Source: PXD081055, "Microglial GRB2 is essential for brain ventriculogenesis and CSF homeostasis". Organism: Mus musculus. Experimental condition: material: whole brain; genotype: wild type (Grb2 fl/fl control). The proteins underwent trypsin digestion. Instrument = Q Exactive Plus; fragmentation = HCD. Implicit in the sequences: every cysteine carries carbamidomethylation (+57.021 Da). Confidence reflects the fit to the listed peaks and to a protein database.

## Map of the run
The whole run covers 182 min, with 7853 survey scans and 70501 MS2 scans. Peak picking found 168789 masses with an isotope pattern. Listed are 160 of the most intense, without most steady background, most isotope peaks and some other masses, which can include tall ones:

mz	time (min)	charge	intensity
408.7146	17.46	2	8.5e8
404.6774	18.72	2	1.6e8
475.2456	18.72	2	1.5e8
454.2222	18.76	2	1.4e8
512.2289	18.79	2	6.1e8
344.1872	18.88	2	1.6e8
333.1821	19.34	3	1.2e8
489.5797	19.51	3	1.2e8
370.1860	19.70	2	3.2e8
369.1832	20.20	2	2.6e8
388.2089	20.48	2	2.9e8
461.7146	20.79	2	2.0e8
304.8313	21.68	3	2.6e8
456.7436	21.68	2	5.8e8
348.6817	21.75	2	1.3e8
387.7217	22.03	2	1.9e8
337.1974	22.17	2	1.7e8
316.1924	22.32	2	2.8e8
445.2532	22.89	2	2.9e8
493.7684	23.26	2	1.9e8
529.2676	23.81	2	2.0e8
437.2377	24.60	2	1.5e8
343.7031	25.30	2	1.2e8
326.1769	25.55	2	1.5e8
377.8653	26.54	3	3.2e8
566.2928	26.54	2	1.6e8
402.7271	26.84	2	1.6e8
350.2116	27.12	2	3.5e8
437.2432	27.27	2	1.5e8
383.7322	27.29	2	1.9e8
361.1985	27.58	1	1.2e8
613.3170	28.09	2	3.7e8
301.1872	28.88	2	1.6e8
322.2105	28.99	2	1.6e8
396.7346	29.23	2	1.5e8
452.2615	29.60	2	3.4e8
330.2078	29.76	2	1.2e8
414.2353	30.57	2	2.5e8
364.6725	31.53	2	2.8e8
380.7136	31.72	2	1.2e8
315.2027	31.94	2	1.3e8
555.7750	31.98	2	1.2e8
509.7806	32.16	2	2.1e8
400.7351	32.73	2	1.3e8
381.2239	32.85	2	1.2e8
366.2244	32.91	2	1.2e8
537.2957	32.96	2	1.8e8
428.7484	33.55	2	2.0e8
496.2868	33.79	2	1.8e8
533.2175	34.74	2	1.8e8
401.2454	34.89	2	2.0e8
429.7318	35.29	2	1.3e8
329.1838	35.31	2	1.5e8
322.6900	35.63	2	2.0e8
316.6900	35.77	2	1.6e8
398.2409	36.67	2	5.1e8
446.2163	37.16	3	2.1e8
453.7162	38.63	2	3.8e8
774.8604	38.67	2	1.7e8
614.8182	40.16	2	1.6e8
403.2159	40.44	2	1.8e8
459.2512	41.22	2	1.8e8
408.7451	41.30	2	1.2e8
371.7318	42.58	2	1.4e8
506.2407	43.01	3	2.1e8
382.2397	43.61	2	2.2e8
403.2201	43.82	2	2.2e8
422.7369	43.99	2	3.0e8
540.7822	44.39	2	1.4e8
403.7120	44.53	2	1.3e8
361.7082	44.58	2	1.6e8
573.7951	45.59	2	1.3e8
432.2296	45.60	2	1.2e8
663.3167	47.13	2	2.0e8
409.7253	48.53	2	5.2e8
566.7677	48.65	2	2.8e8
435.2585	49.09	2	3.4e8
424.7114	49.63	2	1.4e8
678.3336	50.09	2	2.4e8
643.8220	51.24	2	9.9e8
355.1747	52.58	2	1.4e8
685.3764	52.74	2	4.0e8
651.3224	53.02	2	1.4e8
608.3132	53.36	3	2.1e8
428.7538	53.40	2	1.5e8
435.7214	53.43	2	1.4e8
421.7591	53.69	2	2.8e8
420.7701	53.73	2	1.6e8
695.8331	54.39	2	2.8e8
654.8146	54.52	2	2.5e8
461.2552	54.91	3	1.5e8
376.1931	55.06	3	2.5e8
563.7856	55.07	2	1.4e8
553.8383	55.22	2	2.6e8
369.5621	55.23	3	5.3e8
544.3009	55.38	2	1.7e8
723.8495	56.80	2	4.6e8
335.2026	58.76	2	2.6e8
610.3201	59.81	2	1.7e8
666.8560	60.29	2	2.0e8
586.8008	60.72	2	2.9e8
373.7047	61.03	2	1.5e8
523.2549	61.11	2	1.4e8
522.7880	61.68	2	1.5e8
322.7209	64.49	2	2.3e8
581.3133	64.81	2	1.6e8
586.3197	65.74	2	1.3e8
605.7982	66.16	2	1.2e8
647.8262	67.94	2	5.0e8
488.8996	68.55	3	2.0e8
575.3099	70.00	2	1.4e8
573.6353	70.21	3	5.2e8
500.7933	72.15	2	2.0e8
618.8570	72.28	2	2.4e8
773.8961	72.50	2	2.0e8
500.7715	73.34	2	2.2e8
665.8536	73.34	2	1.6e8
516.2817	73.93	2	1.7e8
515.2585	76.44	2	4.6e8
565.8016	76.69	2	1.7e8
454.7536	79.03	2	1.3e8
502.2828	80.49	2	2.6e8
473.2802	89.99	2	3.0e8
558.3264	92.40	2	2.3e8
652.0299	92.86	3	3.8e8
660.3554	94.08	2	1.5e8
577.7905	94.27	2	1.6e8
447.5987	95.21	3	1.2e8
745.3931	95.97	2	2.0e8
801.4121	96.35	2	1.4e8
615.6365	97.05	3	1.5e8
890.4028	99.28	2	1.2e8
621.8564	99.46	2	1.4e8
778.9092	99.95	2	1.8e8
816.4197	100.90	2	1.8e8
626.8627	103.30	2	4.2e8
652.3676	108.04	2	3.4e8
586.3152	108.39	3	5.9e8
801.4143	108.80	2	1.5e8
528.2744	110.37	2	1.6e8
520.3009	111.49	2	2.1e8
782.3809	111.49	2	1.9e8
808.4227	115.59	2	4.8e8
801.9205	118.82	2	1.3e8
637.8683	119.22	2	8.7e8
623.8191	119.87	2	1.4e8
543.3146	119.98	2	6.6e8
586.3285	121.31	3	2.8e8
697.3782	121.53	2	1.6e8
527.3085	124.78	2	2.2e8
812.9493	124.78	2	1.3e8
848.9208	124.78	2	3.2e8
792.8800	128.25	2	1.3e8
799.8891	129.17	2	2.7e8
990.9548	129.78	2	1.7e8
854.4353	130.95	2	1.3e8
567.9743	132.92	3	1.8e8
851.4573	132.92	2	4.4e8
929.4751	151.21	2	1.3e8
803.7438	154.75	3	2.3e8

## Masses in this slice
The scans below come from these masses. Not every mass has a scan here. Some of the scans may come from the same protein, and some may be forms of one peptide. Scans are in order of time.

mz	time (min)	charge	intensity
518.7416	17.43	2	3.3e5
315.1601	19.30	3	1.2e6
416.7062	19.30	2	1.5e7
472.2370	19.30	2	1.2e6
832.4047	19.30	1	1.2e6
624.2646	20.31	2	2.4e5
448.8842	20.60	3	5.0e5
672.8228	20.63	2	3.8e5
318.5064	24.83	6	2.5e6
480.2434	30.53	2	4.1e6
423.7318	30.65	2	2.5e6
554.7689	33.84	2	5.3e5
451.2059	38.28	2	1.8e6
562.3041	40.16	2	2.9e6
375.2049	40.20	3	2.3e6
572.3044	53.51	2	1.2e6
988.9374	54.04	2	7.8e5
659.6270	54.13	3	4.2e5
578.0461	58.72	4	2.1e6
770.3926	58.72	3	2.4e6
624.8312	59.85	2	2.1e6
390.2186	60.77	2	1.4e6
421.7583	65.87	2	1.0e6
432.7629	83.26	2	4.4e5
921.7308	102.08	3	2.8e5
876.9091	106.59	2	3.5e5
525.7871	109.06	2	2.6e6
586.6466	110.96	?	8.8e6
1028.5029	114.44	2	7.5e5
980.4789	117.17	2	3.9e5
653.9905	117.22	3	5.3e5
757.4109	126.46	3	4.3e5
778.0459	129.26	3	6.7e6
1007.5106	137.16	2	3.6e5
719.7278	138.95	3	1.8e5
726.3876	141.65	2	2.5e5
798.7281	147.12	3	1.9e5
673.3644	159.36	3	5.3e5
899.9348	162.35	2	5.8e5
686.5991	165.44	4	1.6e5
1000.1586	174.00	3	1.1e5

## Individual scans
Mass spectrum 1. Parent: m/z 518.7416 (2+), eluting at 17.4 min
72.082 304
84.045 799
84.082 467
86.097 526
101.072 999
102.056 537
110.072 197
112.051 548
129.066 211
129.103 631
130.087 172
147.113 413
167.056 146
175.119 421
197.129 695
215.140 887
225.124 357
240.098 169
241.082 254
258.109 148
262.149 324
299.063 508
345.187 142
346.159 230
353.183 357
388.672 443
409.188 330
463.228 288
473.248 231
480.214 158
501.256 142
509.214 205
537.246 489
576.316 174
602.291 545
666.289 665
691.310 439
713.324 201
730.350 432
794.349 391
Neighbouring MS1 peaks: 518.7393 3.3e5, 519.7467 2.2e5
Best match: ELQEQM(ox)SR
ID confidence: almost certain, 99%
Next best: none found
Labelled peaks: 84.045: E-18 immonium, 86.097: L/I immonium, 101.072: Q immonium, 102.056: a1, 175.119: y1, 215.140: a2, 225.124: b2-18, 262.149: y2, 345.187: y3-64, 353.183: b3-18, 388.672: y6-18(2+), 409.188: y3, 473.248: y4-64, 537.246: y4, 602.291: y5-64, 666.289: y5, 730.350: y6-64, 794.349: y6

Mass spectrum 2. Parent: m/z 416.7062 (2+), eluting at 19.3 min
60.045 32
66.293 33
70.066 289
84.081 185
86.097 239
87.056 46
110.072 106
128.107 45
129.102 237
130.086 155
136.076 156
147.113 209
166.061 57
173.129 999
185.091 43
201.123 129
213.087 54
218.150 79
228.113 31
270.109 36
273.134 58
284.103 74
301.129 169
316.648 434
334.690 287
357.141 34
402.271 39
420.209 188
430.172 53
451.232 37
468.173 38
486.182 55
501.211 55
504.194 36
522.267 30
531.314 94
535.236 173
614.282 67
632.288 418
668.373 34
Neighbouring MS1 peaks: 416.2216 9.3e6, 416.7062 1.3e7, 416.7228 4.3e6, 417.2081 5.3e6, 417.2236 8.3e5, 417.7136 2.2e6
Best match: SIPDGSEK
ID confidence: almost certain, 99%
Next best: none found
Labelled peaks: 60.045: a1, 70.066: P immonium, 84.081: K-17 immonium, 86.097: L/I immonium, 129.102: y1-18, 130.086: y1-17, 147.113: y1, 173.129: a2, 185.091: internal PD-28, 201.123: b2, 213.087: internal PD, 270.109: internal PDG, 316.648: y6(2+), 357.141: internal PDGS, 420.209: y4, 486.182: internal PDGSE, 535.236: y5, 614.282: y6-18, 632.288: y6

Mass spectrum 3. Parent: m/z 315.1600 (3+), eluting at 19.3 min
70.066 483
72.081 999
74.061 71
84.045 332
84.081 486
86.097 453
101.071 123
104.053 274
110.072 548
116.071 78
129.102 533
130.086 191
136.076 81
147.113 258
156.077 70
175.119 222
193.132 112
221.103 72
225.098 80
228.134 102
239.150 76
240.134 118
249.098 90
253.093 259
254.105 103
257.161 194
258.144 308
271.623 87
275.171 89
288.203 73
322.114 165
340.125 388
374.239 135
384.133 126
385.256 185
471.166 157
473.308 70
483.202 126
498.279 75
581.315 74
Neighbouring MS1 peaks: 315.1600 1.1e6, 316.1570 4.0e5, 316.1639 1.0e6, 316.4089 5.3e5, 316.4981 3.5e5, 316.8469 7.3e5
Best match: SDHMVVQK
ID confidence: almost certain, 99%
Next best: none found
Labelled peaks: 72.081: V immonium, 74.061: y1(2+), 84.045: Q-17 immonium, 84.081: K-17 immonium, 101.071: Q immonium, 104.053: M immonium, 110.072: H immonium, 129.102: y1-18, 130.086: y1-17, 147.113: y1, 225.098: internal DH-28, 228.134: internal VQ, 253.093: internal DH, 257.161: y2-18, 258.144: y2-17, 275.171: y2, 322.114: b3-18, 340.125: b3, 374.239: y3, 384.133: internal DHM, 471.166: b4, 473.308: y4, 483.202: internal DHMV

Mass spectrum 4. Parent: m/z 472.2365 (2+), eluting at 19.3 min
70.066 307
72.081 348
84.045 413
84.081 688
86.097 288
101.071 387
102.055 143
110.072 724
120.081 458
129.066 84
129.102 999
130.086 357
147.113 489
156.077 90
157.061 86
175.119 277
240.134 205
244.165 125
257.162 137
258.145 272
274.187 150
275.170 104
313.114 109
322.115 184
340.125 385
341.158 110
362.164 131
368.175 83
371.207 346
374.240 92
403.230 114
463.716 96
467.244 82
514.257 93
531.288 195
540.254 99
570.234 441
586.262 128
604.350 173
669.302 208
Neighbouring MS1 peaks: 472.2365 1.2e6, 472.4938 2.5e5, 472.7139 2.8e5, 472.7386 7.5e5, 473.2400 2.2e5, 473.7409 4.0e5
Same neutral mass as scan 3, at another charge and at about the same time. Recurring here: scan 3's b3, y1, y2 and y3.
Best match: SDHMVVQK
ID confidence: almost certain, 99%
Next best: none found
Labelled peaks: 72.081: V immonium, 84.045: Q-17 immonium, 84.081: K-17 immonium, 101.071: Q immonium, 110.072: H immonium, 129.102: y1-18, 130.086: y1-17, 147.113: y1, 257.162: y2-18, 258.145: y2-17, 275.170: y2, 322.115: b3-18, 340.125: b3, 368.175: internal HMV, 371.207: y6(2+), 374.240: y3, 467.244: internal HMVV, 570.234: b5, 604.350: y5, 669.302: b6

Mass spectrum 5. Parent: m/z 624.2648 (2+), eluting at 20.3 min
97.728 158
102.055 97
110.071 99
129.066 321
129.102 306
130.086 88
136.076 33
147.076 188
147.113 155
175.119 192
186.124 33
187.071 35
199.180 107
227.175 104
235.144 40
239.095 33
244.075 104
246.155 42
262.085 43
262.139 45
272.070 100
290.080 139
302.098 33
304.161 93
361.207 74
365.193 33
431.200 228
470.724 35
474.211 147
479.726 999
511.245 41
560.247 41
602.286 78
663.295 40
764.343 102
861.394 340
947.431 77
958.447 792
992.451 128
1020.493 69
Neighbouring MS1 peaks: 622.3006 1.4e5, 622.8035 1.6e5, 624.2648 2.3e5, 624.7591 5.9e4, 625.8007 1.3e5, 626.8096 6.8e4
Best match: ECPPTETEER
ID confidence: almost certain, 99%
Next best: none found
Labelled peaks: 102.055: a1, 175.119: y1, 262.085: a2, 272.070: b2-18, 290.080: b2, 304.161: y2, 431.200: y7(2+), 470.724: y8-18(2+), 479.726: y8(2+), 663.295: y5, 764.343: y6, 861.394: y7, 958.447: y8

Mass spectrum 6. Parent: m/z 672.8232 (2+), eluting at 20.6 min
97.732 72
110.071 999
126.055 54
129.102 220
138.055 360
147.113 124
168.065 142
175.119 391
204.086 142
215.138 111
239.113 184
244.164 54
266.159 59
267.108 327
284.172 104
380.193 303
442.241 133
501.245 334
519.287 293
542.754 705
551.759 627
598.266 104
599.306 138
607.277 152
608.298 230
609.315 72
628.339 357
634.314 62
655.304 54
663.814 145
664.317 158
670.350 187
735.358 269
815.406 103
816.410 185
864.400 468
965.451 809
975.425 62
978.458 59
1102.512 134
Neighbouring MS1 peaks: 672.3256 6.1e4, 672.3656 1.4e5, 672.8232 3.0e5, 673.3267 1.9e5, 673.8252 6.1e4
Best match: IEHTETDAVSSR
ID confidence: almost certain, 99%
Next best: none found
Labelled peaks: 110.071: H immonium, 175.119: y1, 215.138: a2, 239.113: internal HT, 267.108: internal EH, 380.193: b3, 519.287: y5, 542.754: y10-18(2+), 551.759: y10(2+), 607.277: y11-18(2+), 634.314: y6, 663.814: prec-18(2+), 664.317: prec-18(2+) iso1, 735.358: y7, 864.400: y8, 965.451: y9, 978.458: b9-18, 1102.512: y10

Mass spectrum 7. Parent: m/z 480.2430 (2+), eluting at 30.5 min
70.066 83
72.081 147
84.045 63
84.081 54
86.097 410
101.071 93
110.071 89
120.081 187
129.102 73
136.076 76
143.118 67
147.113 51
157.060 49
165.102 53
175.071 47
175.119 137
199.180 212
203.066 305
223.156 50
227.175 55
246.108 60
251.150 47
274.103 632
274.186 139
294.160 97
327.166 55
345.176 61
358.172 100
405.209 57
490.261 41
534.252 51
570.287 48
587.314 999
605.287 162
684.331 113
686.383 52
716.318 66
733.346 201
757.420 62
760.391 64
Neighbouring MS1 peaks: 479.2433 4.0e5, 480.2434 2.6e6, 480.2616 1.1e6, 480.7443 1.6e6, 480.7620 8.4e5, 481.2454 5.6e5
Best match: SDAVPSEVR
ID confidence: almost certain, 99%
Next best: none found
Labelled peaks: 70.066: P immonium, 72.081: V immonium, 84.045: E-18 immonium, 175.071: a2, 175.119: y1, 203.066: b2, 246.108: a3, 274.103: b3, 274.186: y2, 294.160: y5(2+), 490.261: y4, 570.287: y5-17, 587.314: y5, 686.383: y6, 757.420: y7
Probable second peptide in the scan: LLQAETER, 2+, precursor 480.26. Ions: 227.175: b2, 405.209: y3, 534.252: y4, 605.287: y5, 733.346: y6

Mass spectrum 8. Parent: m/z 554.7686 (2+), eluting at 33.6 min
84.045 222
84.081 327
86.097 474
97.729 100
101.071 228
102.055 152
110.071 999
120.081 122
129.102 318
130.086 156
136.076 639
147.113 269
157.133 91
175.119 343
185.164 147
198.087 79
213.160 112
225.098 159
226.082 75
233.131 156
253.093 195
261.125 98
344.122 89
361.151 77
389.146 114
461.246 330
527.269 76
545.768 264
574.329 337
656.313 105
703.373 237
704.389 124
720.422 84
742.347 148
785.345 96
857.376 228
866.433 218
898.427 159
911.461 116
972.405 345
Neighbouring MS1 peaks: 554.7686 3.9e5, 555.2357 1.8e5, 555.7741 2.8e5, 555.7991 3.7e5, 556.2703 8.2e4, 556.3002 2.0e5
Best match: QNYELSQAR
ID confidence: highly likely, 90%
Next best: none found
Labelled peaks: 84.045: E-18 immonium, 86.097: L/I immonium, 101.071: a1, 102.055: E immonium, 136.076: Y immonium, 175.119: y1, 225.098: b2-18, 226.082: b2-17, 389.146: b3-17, 461.246: y4, 545.768: prec-18(2+), 574.329: y5, 703.373: y6, 866.433: y7

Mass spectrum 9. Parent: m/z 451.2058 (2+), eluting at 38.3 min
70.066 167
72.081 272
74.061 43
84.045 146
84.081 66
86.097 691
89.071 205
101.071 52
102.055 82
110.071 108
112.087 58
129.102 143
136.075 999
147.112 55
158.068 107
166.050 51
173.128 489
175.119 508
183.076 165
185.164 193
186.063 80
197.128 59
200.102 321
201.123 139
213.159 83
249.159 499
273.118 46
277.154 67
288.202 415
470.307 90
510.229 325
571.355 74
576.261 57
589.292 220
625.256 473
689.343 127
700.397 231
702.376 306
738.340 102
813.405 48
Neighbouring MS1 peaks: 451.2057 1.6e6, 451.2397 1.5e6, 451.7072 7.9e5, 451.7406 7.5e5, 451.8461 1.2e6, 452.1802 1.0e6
Best match: YLDGYDR
ID confidence: highly likely, 95%
Next best: none found
Labelled peaks: 86.097: L/I immonium, 112.087: R-17 immonium, 136.075: Y immonium, 175.119: y1, 249.159: a2, 273.118: y2-17, 277.154: b2, 510.229: y4, 625.256: y5, 738.340: y6

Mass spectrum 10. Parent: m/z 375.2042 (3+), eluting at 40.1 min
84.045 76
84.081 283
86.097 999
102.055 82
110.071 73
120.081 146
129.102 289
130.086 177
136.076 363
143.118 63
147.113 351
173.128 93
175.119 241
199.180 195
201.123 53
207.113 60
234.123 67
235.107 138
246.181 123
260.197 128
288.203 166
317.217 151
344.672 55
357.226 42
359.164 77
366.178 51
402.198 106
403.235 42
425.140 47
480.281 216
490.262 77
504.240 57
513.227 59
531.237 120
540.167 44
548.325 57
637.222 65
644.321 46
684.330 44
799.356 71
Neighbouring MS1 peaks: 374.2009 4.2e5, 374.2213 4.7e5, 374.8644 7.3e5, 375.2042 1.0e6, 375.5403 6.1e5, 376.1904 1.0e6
Best match: KGTDELYAVK
ID confidence: almost certain, 99%
Next best: none found
Labelled peaks: 84.045: E-18 immonium, 84.081: K-17 immonium, 86.097: L/I immonium, 102.055: E immonium, 129.102: y1-18, 130.086: y1-17, 136.076: Y immonium, 147.113: y1, 207.113: internal YA-28, 235.107: internal YA, 246.181: y2, 317.217: y3, 402.198: b4, 480.281: y4, 513.227: b5-18, 531.237: b5, 644.321: b6

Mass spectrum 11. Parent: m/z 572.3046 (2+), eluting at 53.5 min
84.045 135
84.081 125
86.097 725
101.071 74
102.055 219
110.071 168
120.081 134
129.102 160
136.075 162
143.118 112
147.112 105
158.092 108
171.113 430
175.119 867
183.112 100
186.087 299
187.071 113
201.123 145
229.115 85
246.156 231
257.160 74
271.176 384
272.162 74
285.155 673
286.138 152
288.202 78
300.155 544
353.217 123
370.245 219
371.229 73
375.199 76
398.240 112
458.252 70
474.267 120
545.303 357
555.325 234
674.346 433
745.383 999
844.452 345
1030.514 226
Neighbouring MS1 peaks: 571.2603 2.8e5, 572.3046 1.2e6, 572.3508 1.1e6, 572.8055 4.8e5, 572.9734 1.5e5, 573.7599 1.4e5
Best match: LGEVAEAVEAR
ID confidence: almost certain, 99%
Next best: none found
Labelled peaks: 84.045: E-18 immonium, 86.097: L/I immonium, 102.055: E immonium, 143.118: a2, 158.092: y1-17, 171.113: b2, 175.119: y1, 187.071: internal GE, 246.156: y2, 272.162: a3, 286.138: internal GEV, 300.155: b3, 375.199: y3, 474.267: y4, 545.303: y5, 674.346: y6, 745.383: y7, 844.452: y8, 1030.514: y10

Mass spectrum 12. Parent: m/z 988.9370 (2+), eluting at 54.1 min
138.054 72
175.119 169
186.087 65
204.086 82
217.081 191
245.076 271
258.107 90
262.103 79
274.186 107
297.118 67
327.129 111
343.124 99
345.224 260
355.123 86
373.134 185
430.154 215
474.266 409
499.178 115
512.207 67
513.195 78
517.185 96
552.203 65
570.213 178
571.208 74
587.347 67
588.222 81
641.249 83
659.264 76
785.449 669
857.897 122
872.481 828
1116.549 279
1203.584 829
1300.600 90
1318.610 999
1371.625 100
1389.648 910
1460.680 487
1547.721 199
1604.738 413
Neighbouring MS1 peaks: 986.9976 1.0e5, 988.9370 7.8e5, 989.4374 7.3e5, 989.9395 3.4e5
Best match: DEQGSAADSEDSPTIEAVR
ID confidence: almost certain, 99%
Next best: none found
Labelled peaks: 175.119: y1, 186.087: internal QG, 217.081: a2, 245.076: b2, 258.107: internal EQ, 274.186: y2, 345.224: y3, 355.123: b3-18, 373.134: b3, 430.154: b4, 474.266: y4, 499.178: b5-18, 517.185: b5, 570.213: b6-18, 587.347: y5, 588.222: b6, 641.249: b7-18, 659.264: b7, 785.449: y7, 857.897: y17-18(2+), 872.481: y8, 1116.549: y10, 1203.584: y11, 1300.600: y12-18, 1318.610: y12, 1371.625: y13-18, 1389.648: y13, 1460.680: y14, 1547.721: y15, 1604.738: y16

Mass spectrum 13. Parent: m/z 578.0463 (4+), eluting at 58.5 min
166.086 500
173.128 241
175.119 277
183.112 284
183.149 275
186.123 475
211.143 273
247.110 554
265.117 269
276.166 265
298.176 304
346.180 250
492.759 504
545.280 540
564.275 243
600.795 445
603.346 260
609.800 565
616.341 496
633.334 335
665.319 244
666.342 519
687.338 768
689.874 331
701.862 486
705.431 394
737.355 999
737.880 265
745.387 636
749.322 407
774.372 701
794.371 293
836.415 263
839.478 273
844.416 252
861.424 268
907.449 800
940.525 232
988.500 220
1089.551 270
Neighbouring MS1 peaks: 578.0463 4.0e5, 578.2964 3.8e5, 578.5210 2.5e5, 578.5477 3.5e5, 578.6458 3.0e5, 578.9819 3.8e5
Best match: GKFTTSDVAAIETDKEGVQNAK
ID confidence: almost certain, 99%
Next best: none found
Labelled peaks: 186.123: b2, 545.280: y10(2+), 600.795: y11-18(2+), 609.800: y11(2+), 616.341: y6, 666.342: y12(2+), 701.862: y13(2+), 737.355: b7, 745.387: y7, 774.372: b15-17(2+), 836.415: b8, 844.416: y16(2+), 907.449: b9, 988.500: y9, 1089.551: y10

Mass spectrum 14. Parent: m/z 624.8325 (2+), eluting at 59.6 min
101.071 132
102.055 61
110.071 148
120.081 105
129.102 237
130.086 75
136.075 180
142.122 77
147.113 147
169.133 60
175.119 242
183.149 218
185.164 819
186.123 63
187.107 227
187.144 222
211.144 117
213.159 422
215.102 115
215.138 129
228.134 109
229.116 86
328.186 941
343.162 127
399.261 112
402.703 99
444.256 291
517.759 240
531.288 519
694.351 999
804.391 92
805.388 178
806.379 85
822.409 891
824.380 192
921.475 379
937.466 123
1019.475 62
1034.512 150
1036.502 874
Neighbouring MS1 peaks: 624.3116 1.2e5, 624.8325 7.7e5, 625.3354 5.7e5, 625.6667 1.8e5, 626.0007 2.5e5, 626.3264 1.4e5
Best match: VLDVQYSPTAR
ID confidence: almost certain, 99%
Next best: none found
Labelled peaks: 101.071: Q immonium, 136.075: Y immonium, 175.119: y1, 185.164: a2, 187.107: internal DV-28, 213.159: b2, 215.102: internal DV, 228.134: internal VQ, 229.116: internal LD, 328.186: b3, 343.162: internal DVQ, 402.703: y7-18(2+), 444.256: y4, 531.288: y5, 694.351: y6, 804.391: y7-18, 805.388: y7-17, 822.409: y7, 921.475: y8, 1019.475: y9-17, 1036.502: y9

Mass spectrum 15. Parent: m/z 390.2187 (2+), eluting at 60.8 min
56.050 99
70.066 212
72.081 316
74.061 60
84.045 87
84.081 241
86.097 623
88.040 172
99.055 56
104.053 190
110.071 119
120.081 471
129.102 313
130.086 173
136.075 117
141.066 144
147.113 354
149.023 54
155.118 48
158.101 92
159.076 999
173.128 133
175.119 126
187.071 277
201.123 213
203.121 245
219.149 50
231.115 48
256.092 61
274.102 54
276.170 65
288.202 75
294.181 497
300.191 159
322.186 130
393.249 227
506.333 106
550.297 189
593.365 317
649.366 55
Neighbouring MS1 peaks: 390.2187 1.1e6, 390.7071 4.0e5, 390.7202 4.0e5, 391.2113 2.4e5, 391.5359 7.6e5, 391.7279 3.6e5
Best match: DASLVFK
ID confidence: almost certain, 99%
Next best: none found
Labelled peaks: 72.081: V immonium, 84.081: K-17 immonium, 86.097: L/I immonium, 88.040: a1, 120.081: F immonium, 129.102: y1-18, 130.086: y1-17, 147.113: y1, 159.076: a2, 173.128: internal SL-28, 187.071: b2, 201.123: internal SL, 256.092: b3-18, 274.102: b3, 276.170: y2-18, 294.181: y2, 300.191: internal SLV, 393.249: y3, 506.333: y4, 593.365: y5

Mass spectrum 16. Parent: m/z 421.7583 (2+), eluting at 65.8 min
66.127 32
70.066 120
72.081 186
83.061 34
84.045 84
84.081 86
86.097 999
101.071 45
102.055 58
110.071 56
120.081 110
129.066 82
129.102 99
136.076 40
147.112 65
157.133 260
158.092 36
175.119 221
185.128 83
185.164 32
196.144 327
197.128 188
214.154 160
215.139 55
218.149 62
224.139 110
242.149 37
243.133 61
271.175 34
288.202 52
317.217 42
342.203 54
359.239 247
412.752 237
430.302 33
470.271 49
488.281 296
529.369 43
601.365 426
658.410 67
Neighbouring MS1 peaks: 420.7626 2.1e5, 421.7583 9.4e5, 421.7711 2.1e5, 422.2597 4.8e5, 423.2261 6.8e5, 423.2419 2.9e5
Best match: QILEALR
ID confidence: almost certain, 99%
Next best: none found
Labelled peaks: 84.045: E-18 immonium, 86.097: L/I immonium, 101.071: a1, 102.055: E immonium, 158.092: y1-17, 175.119: y1, 214.154: a2, 215.139: internal LE-28, 224.139: b2-18, 242.149: b2, 243.133: internal LE, 271.175: y2-17, 288.202: y2, 359.239: y3, 412.752: prec-18(2+), 470.271: y4-18, 488.281: y4, 601.365: y5
Probable second peptide in the scan: ALEVLVAK, 2+, precursor 421.77. Ions: 147.112: y1, 185.128: b2, 218.149: y2, 317.217: y3, 430.302: y4, 529.369: y5, 658.410: y6

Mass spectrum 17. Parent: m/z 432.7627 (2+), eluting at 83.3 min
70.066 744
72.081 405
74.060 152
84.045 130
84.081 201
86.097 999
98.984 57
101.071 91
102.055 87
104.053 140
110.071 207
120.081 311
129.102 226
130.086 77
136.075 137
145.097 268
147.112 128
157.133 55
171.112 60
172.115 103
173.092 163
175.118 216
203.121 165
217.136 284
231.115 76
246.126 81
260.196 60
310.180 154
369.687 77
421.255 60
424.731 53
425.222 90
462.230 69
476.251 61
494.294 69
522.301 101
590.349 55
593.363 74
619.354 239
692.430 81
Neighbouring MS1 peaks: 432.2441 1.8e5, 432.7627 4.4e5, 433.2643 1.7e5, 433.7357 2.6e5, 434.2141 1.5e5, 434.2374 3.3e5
Best match: TAVVFSLK
ID confidence: almost certain, 99%
Next best: none found
Labelled peaks: 72.081: V immonium, 74.060: a1, 84.081: K-17 immonium, 86.097: L/I immonium, 120.081: F immonium, 129.102: y1-18, 130.086: y1-17, 145.097: a2, 147.112: y1, 171.112: internal AV, 173.092: b2, 260.196: y2, 494.294: y4, 593.363: y5, 692.430: y6

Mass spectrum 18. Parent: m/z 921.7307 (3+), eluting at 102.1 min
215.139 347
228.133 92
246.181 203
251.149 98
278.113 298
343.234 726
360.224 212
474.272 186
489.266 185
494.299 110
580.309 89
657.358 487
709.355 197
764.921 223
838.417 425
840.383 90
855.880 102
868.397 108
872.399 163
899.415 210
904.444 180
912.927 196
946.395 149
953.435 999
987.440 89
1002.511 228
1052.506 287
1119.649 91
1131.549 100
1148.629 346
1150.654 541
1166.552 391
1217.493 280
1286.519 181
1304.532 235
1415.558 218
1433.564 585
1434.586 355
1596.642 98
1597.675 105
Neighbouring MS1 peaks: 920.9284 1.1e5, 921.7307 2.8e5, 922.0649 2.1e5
Best match: TLLDHEYDDDSEYNVDSYNMPVK with an M+1 precursor
ID confidence: almost certain, 99%
Next best: none found
Labelled peaks: 215.139: b2, 246.181: y2, 278.113: internal YN, 343.234: y3, 474.272: y4, 580.309: b5, 709.355: b6, 838.417: y7, 872.399: b7, 953.435: y8, 987.440: b8, 1052.506: y9, 1166.552: y10, 1217.493: b10, 1286.519: b11-18, 1304.532: b11, 1415.558: b12-18, 1433.564: b12, 1596.642: b13

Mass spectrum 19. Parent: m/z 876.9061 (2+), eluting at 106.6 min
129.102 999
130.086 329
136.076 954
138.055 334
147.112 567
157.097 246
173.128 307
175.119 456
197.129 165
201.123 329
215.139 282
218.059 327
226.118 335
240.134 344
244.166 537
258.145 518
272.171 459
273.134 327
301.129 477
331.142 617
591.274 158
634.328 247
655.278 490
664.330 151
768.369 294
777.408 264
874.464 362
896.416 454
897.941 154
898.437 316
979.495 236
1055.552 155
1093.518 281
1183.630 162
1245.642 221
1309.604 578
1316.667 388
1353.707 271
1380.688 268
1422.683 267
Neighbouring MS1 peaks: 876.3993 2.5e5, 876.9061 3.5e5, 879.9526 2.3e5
Best match: CGLLSENGAFLAEESR
ID confidence: more likely than not, 80%
Next best: none found
Labelled peaks: 175.119: y1, 218.059: b2, 331.142: b3, 591.274: y5, 979.495: y9, 1093.518: y10, 1309.604: y12, 1422.683: y13

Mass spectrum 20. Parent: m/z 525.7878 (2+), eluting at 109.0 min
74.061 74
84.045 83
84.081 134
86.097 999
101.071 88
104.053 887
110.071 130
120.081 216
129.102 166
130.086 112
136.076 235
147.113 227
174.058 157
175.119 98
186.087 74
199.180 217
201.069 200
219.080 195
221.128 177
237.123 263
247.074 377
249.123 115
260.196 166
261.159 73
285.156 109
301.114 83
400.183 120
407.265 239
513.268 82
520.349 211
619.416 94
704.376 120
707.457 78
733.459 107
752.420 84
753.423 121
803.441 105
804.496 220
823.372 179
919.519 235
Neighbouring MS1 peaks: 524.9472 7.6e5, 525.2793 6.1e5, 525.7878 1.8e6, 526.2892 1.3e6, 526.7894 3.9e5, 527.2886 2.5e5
Best match: MDANVLFLK
ID confidence: almost certain, 99%
Next best: none found
Labelled peaks: 84.081: K-17 immonium, 86.097: L/I immonium, 104.053: M immonium, 120.081: F immonium, 129.102: y1-18, 130.086: y1-17, 147.113: y1, 186.087: internal AN, 219.080: a2, 247.074: b2, 260.196: y2, 261.159: internal LF, 285.156: internal ANV, 301.114: internal DAN, 400.183: internal DANV, 407.265: y3, 520.349: y4, 619.416: y5, 733.459: y6, 804.496: y7, 919.519: y8

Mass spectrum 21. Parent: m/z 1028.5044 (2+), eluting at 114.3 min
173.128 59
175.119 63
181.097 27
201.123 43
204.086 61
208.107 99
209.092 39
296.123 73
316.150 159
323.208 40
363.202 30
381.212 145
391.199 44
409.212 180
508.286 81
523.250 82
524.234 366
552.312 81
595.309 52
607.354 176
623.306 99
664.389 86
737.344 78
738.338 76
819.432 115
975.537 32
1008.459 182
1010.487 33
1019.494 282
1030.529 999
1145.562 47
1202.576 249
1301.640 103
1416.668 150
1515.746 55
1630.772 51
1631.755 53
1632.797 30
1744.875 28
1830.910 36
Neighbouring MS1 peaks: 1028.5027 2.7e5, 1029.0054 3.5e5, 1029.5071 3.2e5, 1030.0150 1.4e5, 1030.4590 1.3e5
Best match: QPSLDVDVGDPNPDVVSFR
ID confidence: almost certain, 99%
Next best: none found
Labelled peaks: 173.128: internal SL-28, 175.119: y1, 201.123: internal SL, 208.107: b2-18, 209.092: b2-17, 296.123: b3-17, 316.150: internal SLD, 409.212: y3, 508.286: y4, 523.250: b5-18, 524.234: b5-17, 607.354: y5, 623.306: b6-17, 737.344: b7-18, 738.338: b7-17, 819.432: y7, 1008.459: b10-18, 1019.494: prec-18(2+), 1030.529: y9, 1145.562: y10, 1202.576: y11, 1301.640: y12, 1416.668: y13, 1515.746: y14, 1630.772: y15, 1830.910: y17

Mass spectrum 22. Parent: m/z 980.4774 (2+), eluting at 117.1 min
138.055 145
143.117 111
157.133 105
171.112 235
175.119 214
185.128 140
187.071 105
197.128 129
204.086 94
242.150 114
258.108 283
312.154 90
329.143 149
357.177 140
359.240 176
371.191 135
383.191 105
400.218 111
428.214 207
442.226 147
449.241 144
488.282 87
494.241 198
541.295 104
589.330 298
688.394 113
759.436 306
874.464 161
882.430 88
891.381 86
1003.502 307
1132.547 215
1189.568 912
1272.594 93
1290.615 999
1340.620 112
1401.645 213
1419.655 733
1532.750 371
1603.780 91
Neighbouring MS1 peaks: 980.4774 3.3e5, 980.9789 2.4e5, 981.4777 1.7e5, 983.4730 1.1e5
Best match: AVADALETGEEDAVTEALR
ID confidence: almost certain, 99%
Next best: none found
Labelled peaks: 143.117: a2, 157.133: internal AL-28, 171.112: b2, 175.119: y1, 185.128: internal AL, 187.071: internal AD, 242.150: b3, 258.108: internal ADA, 357.177: b4, 359.240: y3, 371.191: internal ADAL, 400.218: a5, 428.214: b5, 488.282: y4, 541.295: b6, 589.330: y5, 688.394: y6, 759.436: y7, 874.464: y8, 1003.502: y9, 1132.547: y10, 1189.568: y11, 1272.594: y12-18, 1290.615: y12, 1401.645: y13-18, 1419.655: y13, 1532.750: y14, 1603.780: y15

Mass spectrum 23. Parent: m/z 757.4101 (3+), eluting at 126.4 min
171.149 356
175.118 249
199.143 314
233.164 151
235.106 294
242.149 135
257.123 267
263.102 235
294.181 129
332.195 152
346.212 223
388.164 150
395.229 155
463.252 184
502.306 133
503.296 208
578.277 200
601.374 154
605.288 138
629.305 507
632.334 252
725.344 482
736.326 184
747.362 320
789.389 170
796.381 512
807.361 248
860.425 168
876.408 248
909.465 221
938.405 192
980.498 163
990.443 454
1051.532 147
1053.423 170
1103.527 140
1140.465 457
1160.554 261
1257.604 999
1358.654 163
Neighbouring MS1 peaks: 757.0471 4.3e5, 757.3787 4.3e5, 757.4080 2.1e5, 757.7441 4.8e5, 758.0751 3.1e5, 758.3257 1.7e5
Best match: VVFIAAPTITPGLNEDESLQR
ID confidence: almost certain, 99%
Next best: none found
Labelled peaks: 171.149: a2, 175.118: y1, 199.143: b2, 242.149: internal LQ, 332.195: internal FIA, 346.212: b3, 503.296: y4, 601.374: b6, 629.305: y11(2+), 632.334: y5, 747.362: y6, 876.408: y7, 990.443: y8, 1103.527: y9, 1160.554: y10, 1257.604: y11, 1358.654: y12

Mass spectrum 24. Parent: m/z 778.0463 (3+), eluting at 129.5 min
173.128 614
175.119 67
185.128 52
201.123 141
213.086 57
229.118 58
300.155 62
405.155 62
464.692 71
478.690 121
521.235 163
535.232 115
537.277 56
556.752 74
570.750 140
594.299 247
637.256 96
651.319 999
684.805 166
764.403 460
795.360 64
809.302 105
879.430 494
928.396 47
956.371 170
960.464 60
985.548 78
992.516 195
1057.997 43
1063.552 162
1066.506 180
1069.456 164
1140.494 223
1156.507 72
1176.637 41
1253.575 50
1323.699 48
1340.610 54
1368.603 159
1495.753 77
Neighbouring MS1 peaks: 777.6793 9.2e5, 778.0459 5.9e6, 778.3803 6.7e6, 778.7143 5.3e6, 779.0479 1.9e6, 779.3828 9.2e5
Best match: SIPDGTEHGDFLALDLGGTNFR
ID confidence: almost certain, 99%
Next best: none found
Labelled peaks: 173.128: a2, 175.119: y1, 185.128: internal LA, 201.123: b2, 213.086: internal PD, 229.118: internal LD, 300.155: internal ALD, 537.277: y4, 594.299: y5, 637.256: internal PDGTEH, 651.319: y6, 764.403: y7, 879.430: y8, 960.464: y18(2+), 992.516: y9, 1057.997: y20-17(2+), 1063.552: y10, 1066.506: y20(2+), 1176.637: y11, 1323.699: y12, 1340.610: b13, 1495.753: y14

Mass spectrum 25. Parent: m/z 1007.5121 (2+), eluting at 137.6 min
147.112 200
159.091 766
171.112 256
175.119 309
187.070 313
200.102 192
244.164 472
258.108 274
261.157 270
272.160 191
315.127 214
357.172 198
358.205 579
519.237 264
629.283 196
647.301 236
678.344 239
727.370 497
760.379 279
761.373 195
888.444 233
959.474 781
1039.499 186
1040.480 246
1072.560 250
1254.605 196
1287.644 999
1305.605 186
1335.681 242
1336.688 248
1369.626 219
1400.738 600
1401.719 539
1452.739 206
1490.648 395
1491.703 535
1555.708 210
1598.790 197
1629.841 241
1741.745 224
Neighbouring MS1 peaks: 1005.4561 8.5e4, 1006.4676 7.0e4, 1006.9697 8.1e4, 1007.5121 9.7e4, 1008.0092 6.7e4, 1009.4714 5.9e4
Best match: GEAQDLLSQIAQLQEENK
ID confidence: almost certain, 99%
Next best: none found
Labelled peaks: 147.112: y1, 187.070: b2, 200.102: internal AQ, 258.108: b3, 261.157: y2, 315.127: internal AQD, 519.237: y4, 629.283: y5-18, 647.301: y5, 727.370: b7, 760.379: y6, 888.444: y7, 959.474: y8, 1072.560: y9, 1287.644: y11, 1400.738: y12

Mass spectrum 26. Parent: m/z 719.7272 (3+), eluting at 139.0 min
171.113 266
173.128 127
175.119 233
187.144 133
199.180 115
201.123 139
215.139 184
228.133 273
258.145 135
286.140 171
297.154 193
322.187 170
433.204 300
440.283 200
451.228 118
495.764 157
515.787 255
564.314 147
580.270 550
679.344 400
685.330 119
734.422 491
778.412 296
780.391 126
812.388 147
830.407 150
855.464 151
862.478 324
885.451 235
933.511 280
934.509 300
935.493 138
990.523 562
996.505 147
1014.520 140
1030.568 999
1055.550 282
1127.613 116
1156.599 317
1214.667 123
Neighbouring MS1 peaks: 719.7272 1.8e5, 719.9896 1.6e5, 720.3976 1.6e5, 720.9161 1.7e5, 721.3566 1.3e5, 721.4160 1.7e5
Best match: GLGSTQGQTIALPAQGLIEFR
ID confidence: almost certain, 99%
Next best: none found
Labelled peaks: 171.113: b2, 175.119: y1, 187.144: internal TI-28, 215.139: internal TI, 228.133: b3, 258.145: internal LGS, 297.154: b4-18, 322.187: y2, 451.228: y3, 515.787: y9(2+), 564.314: y4, 734.422: y6, 812.388: b9-18, 830.407: b9, 862.478: y7, 933.511: y8, 934.509: y8 iso1, 996.505: b11-18, 1014.520: b11, 1030.568: y9, 1127.613: b12

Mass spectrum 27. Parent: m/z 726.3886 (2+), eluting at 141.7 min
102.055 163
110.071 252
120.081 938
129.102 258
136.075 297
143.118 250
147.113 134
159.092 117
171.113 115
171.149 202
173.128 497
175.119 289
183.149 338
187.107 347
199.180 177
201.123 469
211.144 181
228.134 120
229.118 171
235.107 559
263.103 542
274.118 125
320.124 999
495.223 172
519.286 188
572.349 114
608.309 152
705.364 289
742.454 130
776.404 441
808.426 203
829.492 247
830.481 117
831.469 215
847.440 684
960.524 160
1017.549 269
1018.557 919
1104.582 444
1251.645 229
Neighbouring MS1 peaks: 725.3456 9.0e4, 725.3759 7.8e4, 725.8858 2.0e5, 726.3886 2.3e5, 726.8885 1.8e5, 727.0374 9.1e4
Best match: SIFSGIAAWSSVAR
ID confidence: almost certain, 99%
Next best: none found
Labelled peaks: 120.081: F immonium, 143.118: internal GI-28, 159.092: W immonium, 171.113: internal GI, 173.128: a2, 175.119: y1, 187.107: internal SV, 201.123: b2, 235.107: internal FS, 274.118: internal WS, 519.286: y5, 705.364: y6, 776.404: y7, 847.440: y8, 960.524: y9, 1017.549: y10, 1104.582: y11, 1251.645: y12

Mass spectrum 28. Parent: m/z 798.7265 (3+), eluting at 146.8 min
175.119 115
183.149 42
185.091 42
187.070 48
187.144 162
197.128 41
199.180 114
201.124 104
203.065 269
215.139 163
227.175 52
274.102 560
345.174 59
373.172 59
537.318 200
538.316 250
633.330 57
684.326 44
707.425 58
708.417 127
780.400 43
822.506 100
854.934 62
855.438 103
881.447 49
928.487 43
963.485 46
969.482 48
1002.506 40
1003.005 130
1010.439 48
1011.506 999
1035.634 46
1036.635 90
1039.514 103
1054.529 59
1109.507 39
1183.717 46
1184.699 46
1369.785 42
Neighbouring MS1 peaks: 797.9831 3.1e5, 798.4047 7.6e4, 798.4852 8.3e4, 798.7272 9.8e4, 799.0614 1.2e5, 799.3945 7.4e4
Relative to scan 7, this peptide measures about 1434.69 Da heavier. The peaks in common include that scan's b2, b3 and y1. Shifted by that mass, divided by the ion's charge: scan 7's y5(2+) to 1011.506 (y17(2+) here).
Best match: SDAVPSEVRDWLASTFTQQTR
ID confidence: highly likely, 90%
Next best: none found
Labelled peaks: 175.119: y1, 185.091: internal PS, 187.070: internal DA, 197.128: internal VP, 203.065: b2, 274.102: b3, 345.174: a4, 373.172: b4, 633.330: y5, 684.326: internal PSEVRD, 780.400: y6, 854.934: y14(2+), 855.438: y14(2+) iso1, 881.447: y7, 1002.506: y17-18(2+), 1011.506: y17(2+), 1039.514: y9

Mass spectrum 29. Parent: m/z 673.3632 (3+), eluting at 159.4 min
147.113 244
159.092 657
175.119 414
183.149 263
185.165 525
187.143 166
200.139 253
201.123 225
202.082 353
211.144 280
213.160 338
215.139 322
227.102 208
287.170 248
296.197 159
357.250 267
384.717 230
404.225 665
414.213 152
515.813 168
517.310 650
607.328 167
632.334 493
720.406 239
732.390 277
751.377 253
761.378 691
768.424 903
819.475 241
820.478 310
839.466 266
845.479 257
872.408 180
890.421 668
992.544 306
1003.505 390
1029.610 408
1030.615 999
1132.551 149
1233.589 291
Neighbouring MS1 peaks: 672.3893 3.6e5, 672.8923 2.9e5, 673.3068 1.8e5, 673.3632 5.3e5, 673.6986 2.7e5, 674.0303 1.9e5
Best match: LVTLSATVTELEEDLGTAR
ID confidence: almost certain, 99%
Next best: none found
Labelled peaks: 175.119: y1, 185.165: a2, 213.160: b2, 296.197: b3-18, 404.225: y4, 517.310: y5, 632.334: y6, 761.378: y7, 872.408: y8-18, 890.421: y8, 1003.505: y9, 1132.551: y10, 1233.589: y11

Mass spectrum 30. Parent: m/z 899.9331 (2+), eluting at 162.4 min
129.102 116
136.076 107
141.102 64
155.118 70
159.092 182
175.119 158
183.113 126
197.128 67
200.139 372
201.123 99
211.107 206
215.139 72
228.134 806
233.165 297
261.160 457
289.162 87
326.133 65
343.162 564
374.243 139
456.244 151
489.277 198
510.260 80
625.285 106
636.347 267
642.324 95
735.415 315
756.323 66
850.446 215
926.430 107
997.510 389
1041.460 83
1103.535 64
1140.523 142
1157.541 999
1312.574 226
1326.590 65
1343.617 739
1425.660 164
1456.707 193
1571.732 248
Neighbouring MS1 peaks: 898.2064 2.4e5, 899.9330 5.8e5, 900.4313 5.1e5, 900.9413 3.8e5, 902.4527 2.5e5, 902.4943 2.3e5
Best match: NLDLWCFDVFSLNR
ID confidence: almost certain, 99%
Next best: none found
Labelled peaks: 159.092: W immonium, 175.119: y1, 183.113: internal SL-18, 200.139: a2, 201.123: internal SL, 211.107: b2-17, 228.134: b2, 289.162: y2, 326.133: b3-17, 343.162: b3, 456.244: b4, 489.277: y4, 636.347: y5, 642.324: b5, 735.415: y6, 850.446: y7, 997.510: y8, 1140.523: y9-17, 1157.541: y9, 1326.590: y10-17, 1343.617: y10, 1456.707: y11, 1571.732: y12

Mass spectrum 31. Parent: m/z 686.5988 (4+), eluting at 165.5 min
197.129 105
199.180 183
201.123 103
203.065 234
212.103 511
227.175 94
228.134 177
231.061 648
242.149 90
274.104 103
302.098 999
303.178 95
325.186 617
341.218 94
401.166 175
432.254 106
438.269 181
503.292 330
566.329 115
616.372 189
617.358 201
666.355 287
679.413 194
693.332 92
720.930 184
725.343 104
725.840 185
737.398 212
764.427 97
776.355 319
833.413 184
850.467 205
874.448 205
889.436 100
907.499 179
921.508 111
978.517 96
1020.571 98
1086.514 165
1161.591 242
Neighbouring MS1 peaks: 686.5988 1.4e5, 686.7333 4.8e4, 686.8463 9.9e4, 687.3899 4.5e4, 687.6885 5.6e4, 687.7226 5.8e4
Best match: DDAVPNLIQLITNSVEM(ox)HAYTVQR
ID confidence: almost certain, 99%
Next best: none found
Labelled peaks: 197.129: internal VP, 199.180: internal LI-28, 201.123: internal TV, 203.065: a2, 212.103: internal PN, 227.175: internal LI, 228.134: internal NL, 231.061: b2, 242.149: internal IQ, 274.104: a3, 302.098: b3, 303.178: y2, 325.186: internal PNL, 341.218: internal NLI, 401.166: b4, 438.269: internal PNLI, 503.292: y4, 566.329: internal PNLIQ, 666.355: y5, 679.413: internal PNLIQL, 725.343: b7, 725.840: y12(2+), 737.398: y6, 776.355: y13(2+), 874.448: y7, 889.436: y15(2+)

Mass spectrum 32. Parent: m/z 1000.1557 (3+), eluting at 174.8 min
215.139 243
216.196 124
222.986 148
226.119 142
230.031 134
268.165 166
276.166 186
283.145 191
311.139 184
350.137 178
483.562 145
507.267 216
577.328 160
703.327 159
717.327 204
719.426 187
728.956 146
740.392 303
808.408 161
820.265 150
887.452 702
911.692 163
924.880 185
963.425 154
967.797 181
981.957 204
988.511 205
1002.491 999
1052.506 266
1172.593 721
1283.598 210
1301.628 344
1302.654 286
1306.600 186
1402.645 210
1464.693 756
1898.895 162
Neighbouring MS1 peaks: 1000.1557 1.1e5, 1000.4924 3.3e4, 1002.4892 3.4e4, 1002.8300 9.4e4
Best match: unknown

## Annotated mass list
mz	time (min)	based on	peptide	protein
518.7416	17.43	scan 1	ELQEQM(ox)SR	Bzw1
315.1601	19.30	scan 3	SDHMVVQK	Ap3b2
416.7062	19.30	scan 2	SIPDGSEK	Hk1
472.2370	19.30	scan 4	SDHMVVQK	Ap3b2
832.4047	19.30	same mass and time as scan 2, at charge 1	SIPDGSEK	Hk1
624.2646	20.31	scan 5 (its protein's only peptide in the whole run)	ECPPTETEER	Mlycd (rests on one peptide)
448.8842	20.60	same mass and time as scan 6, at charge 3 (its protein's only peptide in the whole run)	IEHTETDAVSSR	Tmem63b (rests on one peptide)
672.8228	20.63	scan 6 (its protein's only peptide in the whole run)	IEHTETDAVSSR	Tmem63b (rests on one peptide)
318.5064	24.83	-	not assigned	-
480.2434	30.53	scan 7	SDAVPSEVR	Pde1b (or a close relative)
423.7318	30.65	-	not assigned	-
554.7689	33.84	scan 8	QNYELSQAR	Ppfia4
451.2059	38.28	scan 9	YLDGYDR	Anp32a (or a close relative)
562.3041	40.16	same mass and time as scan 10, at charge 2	KGTDELYAVK	Prkcb
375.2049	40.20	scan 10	KGTDELYAVK	Prkcb
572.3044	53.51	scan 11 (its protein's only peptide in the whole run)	LGEVAEAVEAR	Rcan1 (rests on one peptide)
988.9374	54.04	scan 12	DEQGSAADSEDSPTIEAVR	Alad
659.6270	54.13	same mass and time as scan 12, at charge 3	DEQGSAADSEDSPTIEAVR	Alad
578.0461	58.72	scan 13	GKFTTSDVAAIETDKEGVQNAK	Hk1
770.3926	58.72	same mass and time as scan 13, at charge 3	GKFTTSDVAAIETDKEGVQNAK	Hk1
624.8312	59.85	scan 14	VLDVQYSPTAR	Cadm4
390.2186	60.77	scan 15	DASLVFK	Abce1
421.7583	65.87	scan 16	QILEALR	Cask
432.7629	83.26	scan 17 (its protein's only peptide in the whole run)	TAVVFSLK	Tph2 (rests on one peptide)
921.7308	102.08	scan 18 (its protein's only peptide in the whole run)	TLLDHEYDDDSEYNVDSYNMPVK with an M+1 precursor	Clvs2 (rests on one peptide)
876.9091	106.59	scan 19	CGLLSENGAFLAEESR (uncertain)	Alad, if the peptide is right
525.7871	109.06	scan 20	MDANVLFLK	Sult4a1
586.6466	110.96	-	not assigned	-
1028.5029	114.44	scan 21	QPSLDVDVGDPNPDVVSFR	Pde1b
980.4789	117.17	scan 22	AVADALETGEEDAVTEALR	Ric8a
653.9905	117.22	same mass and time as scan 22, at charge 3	AVADALETGEEDAVTEALR	Ric8a
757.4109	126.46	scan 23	VVFIAAPTITPGLNEDESLQR	Cask
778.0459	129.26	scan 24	SIPDGTEHGDFLALDLGGTNFR	Hk1
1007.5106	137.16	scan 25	GEAQDLLSQIAQLQEENK	Rilpl1
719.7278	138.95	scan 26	GLGSTQGQTIALPAQGLIEFR	Pura
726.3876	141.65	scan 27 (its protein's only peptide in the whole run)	SIFSGIAAWSSVAR	Mtdh (rests on one peptide)
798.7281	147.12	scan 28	SDAVPSEVRDWLASTFTQQTR	Pde1b
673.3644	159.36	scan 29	LVTLSATVTELEEDLGTAR	Ppfia4
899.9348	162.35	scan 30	NLDLWCFDVFSLNR	Pde1b
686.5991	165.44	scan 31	DDAVPNLIQLITNSVEM(ox)HAYTVQR	Ap1g1
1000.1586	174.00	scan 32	not assigned	-

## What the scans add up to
- Scans 2, 13 and 24: 3 peptides of Hexokinase-1 (Hk1, P17710). These scans cover residues 126-133, 388-409 and 574-595 of its 974 residues.
- Scans 7, 21, 28 and 30: 4 peptides of Dual specificity calcium/calmodulin-dependent 3',5'-cyclic nucleotide phosphodiesterase 1B (Pde1b, Q01065). These scans cover residues 89-109, 159-172 and 463-481 of its 535 residues. 1 of the peptides could also come from a close relative.
- Scans 8 and 29: 2 peptides of Liprin-alpha 4 (Ppfia4, B8QI36). These scans cover residues 238-246 and 249-267 of its 1187 residues.
- Scans 16 and 23: 2 peptides of Peripheral plasma membrane protein CASK (Cask, O70589). These scans cover residues 124-130 and 854-874 of its 926 residues.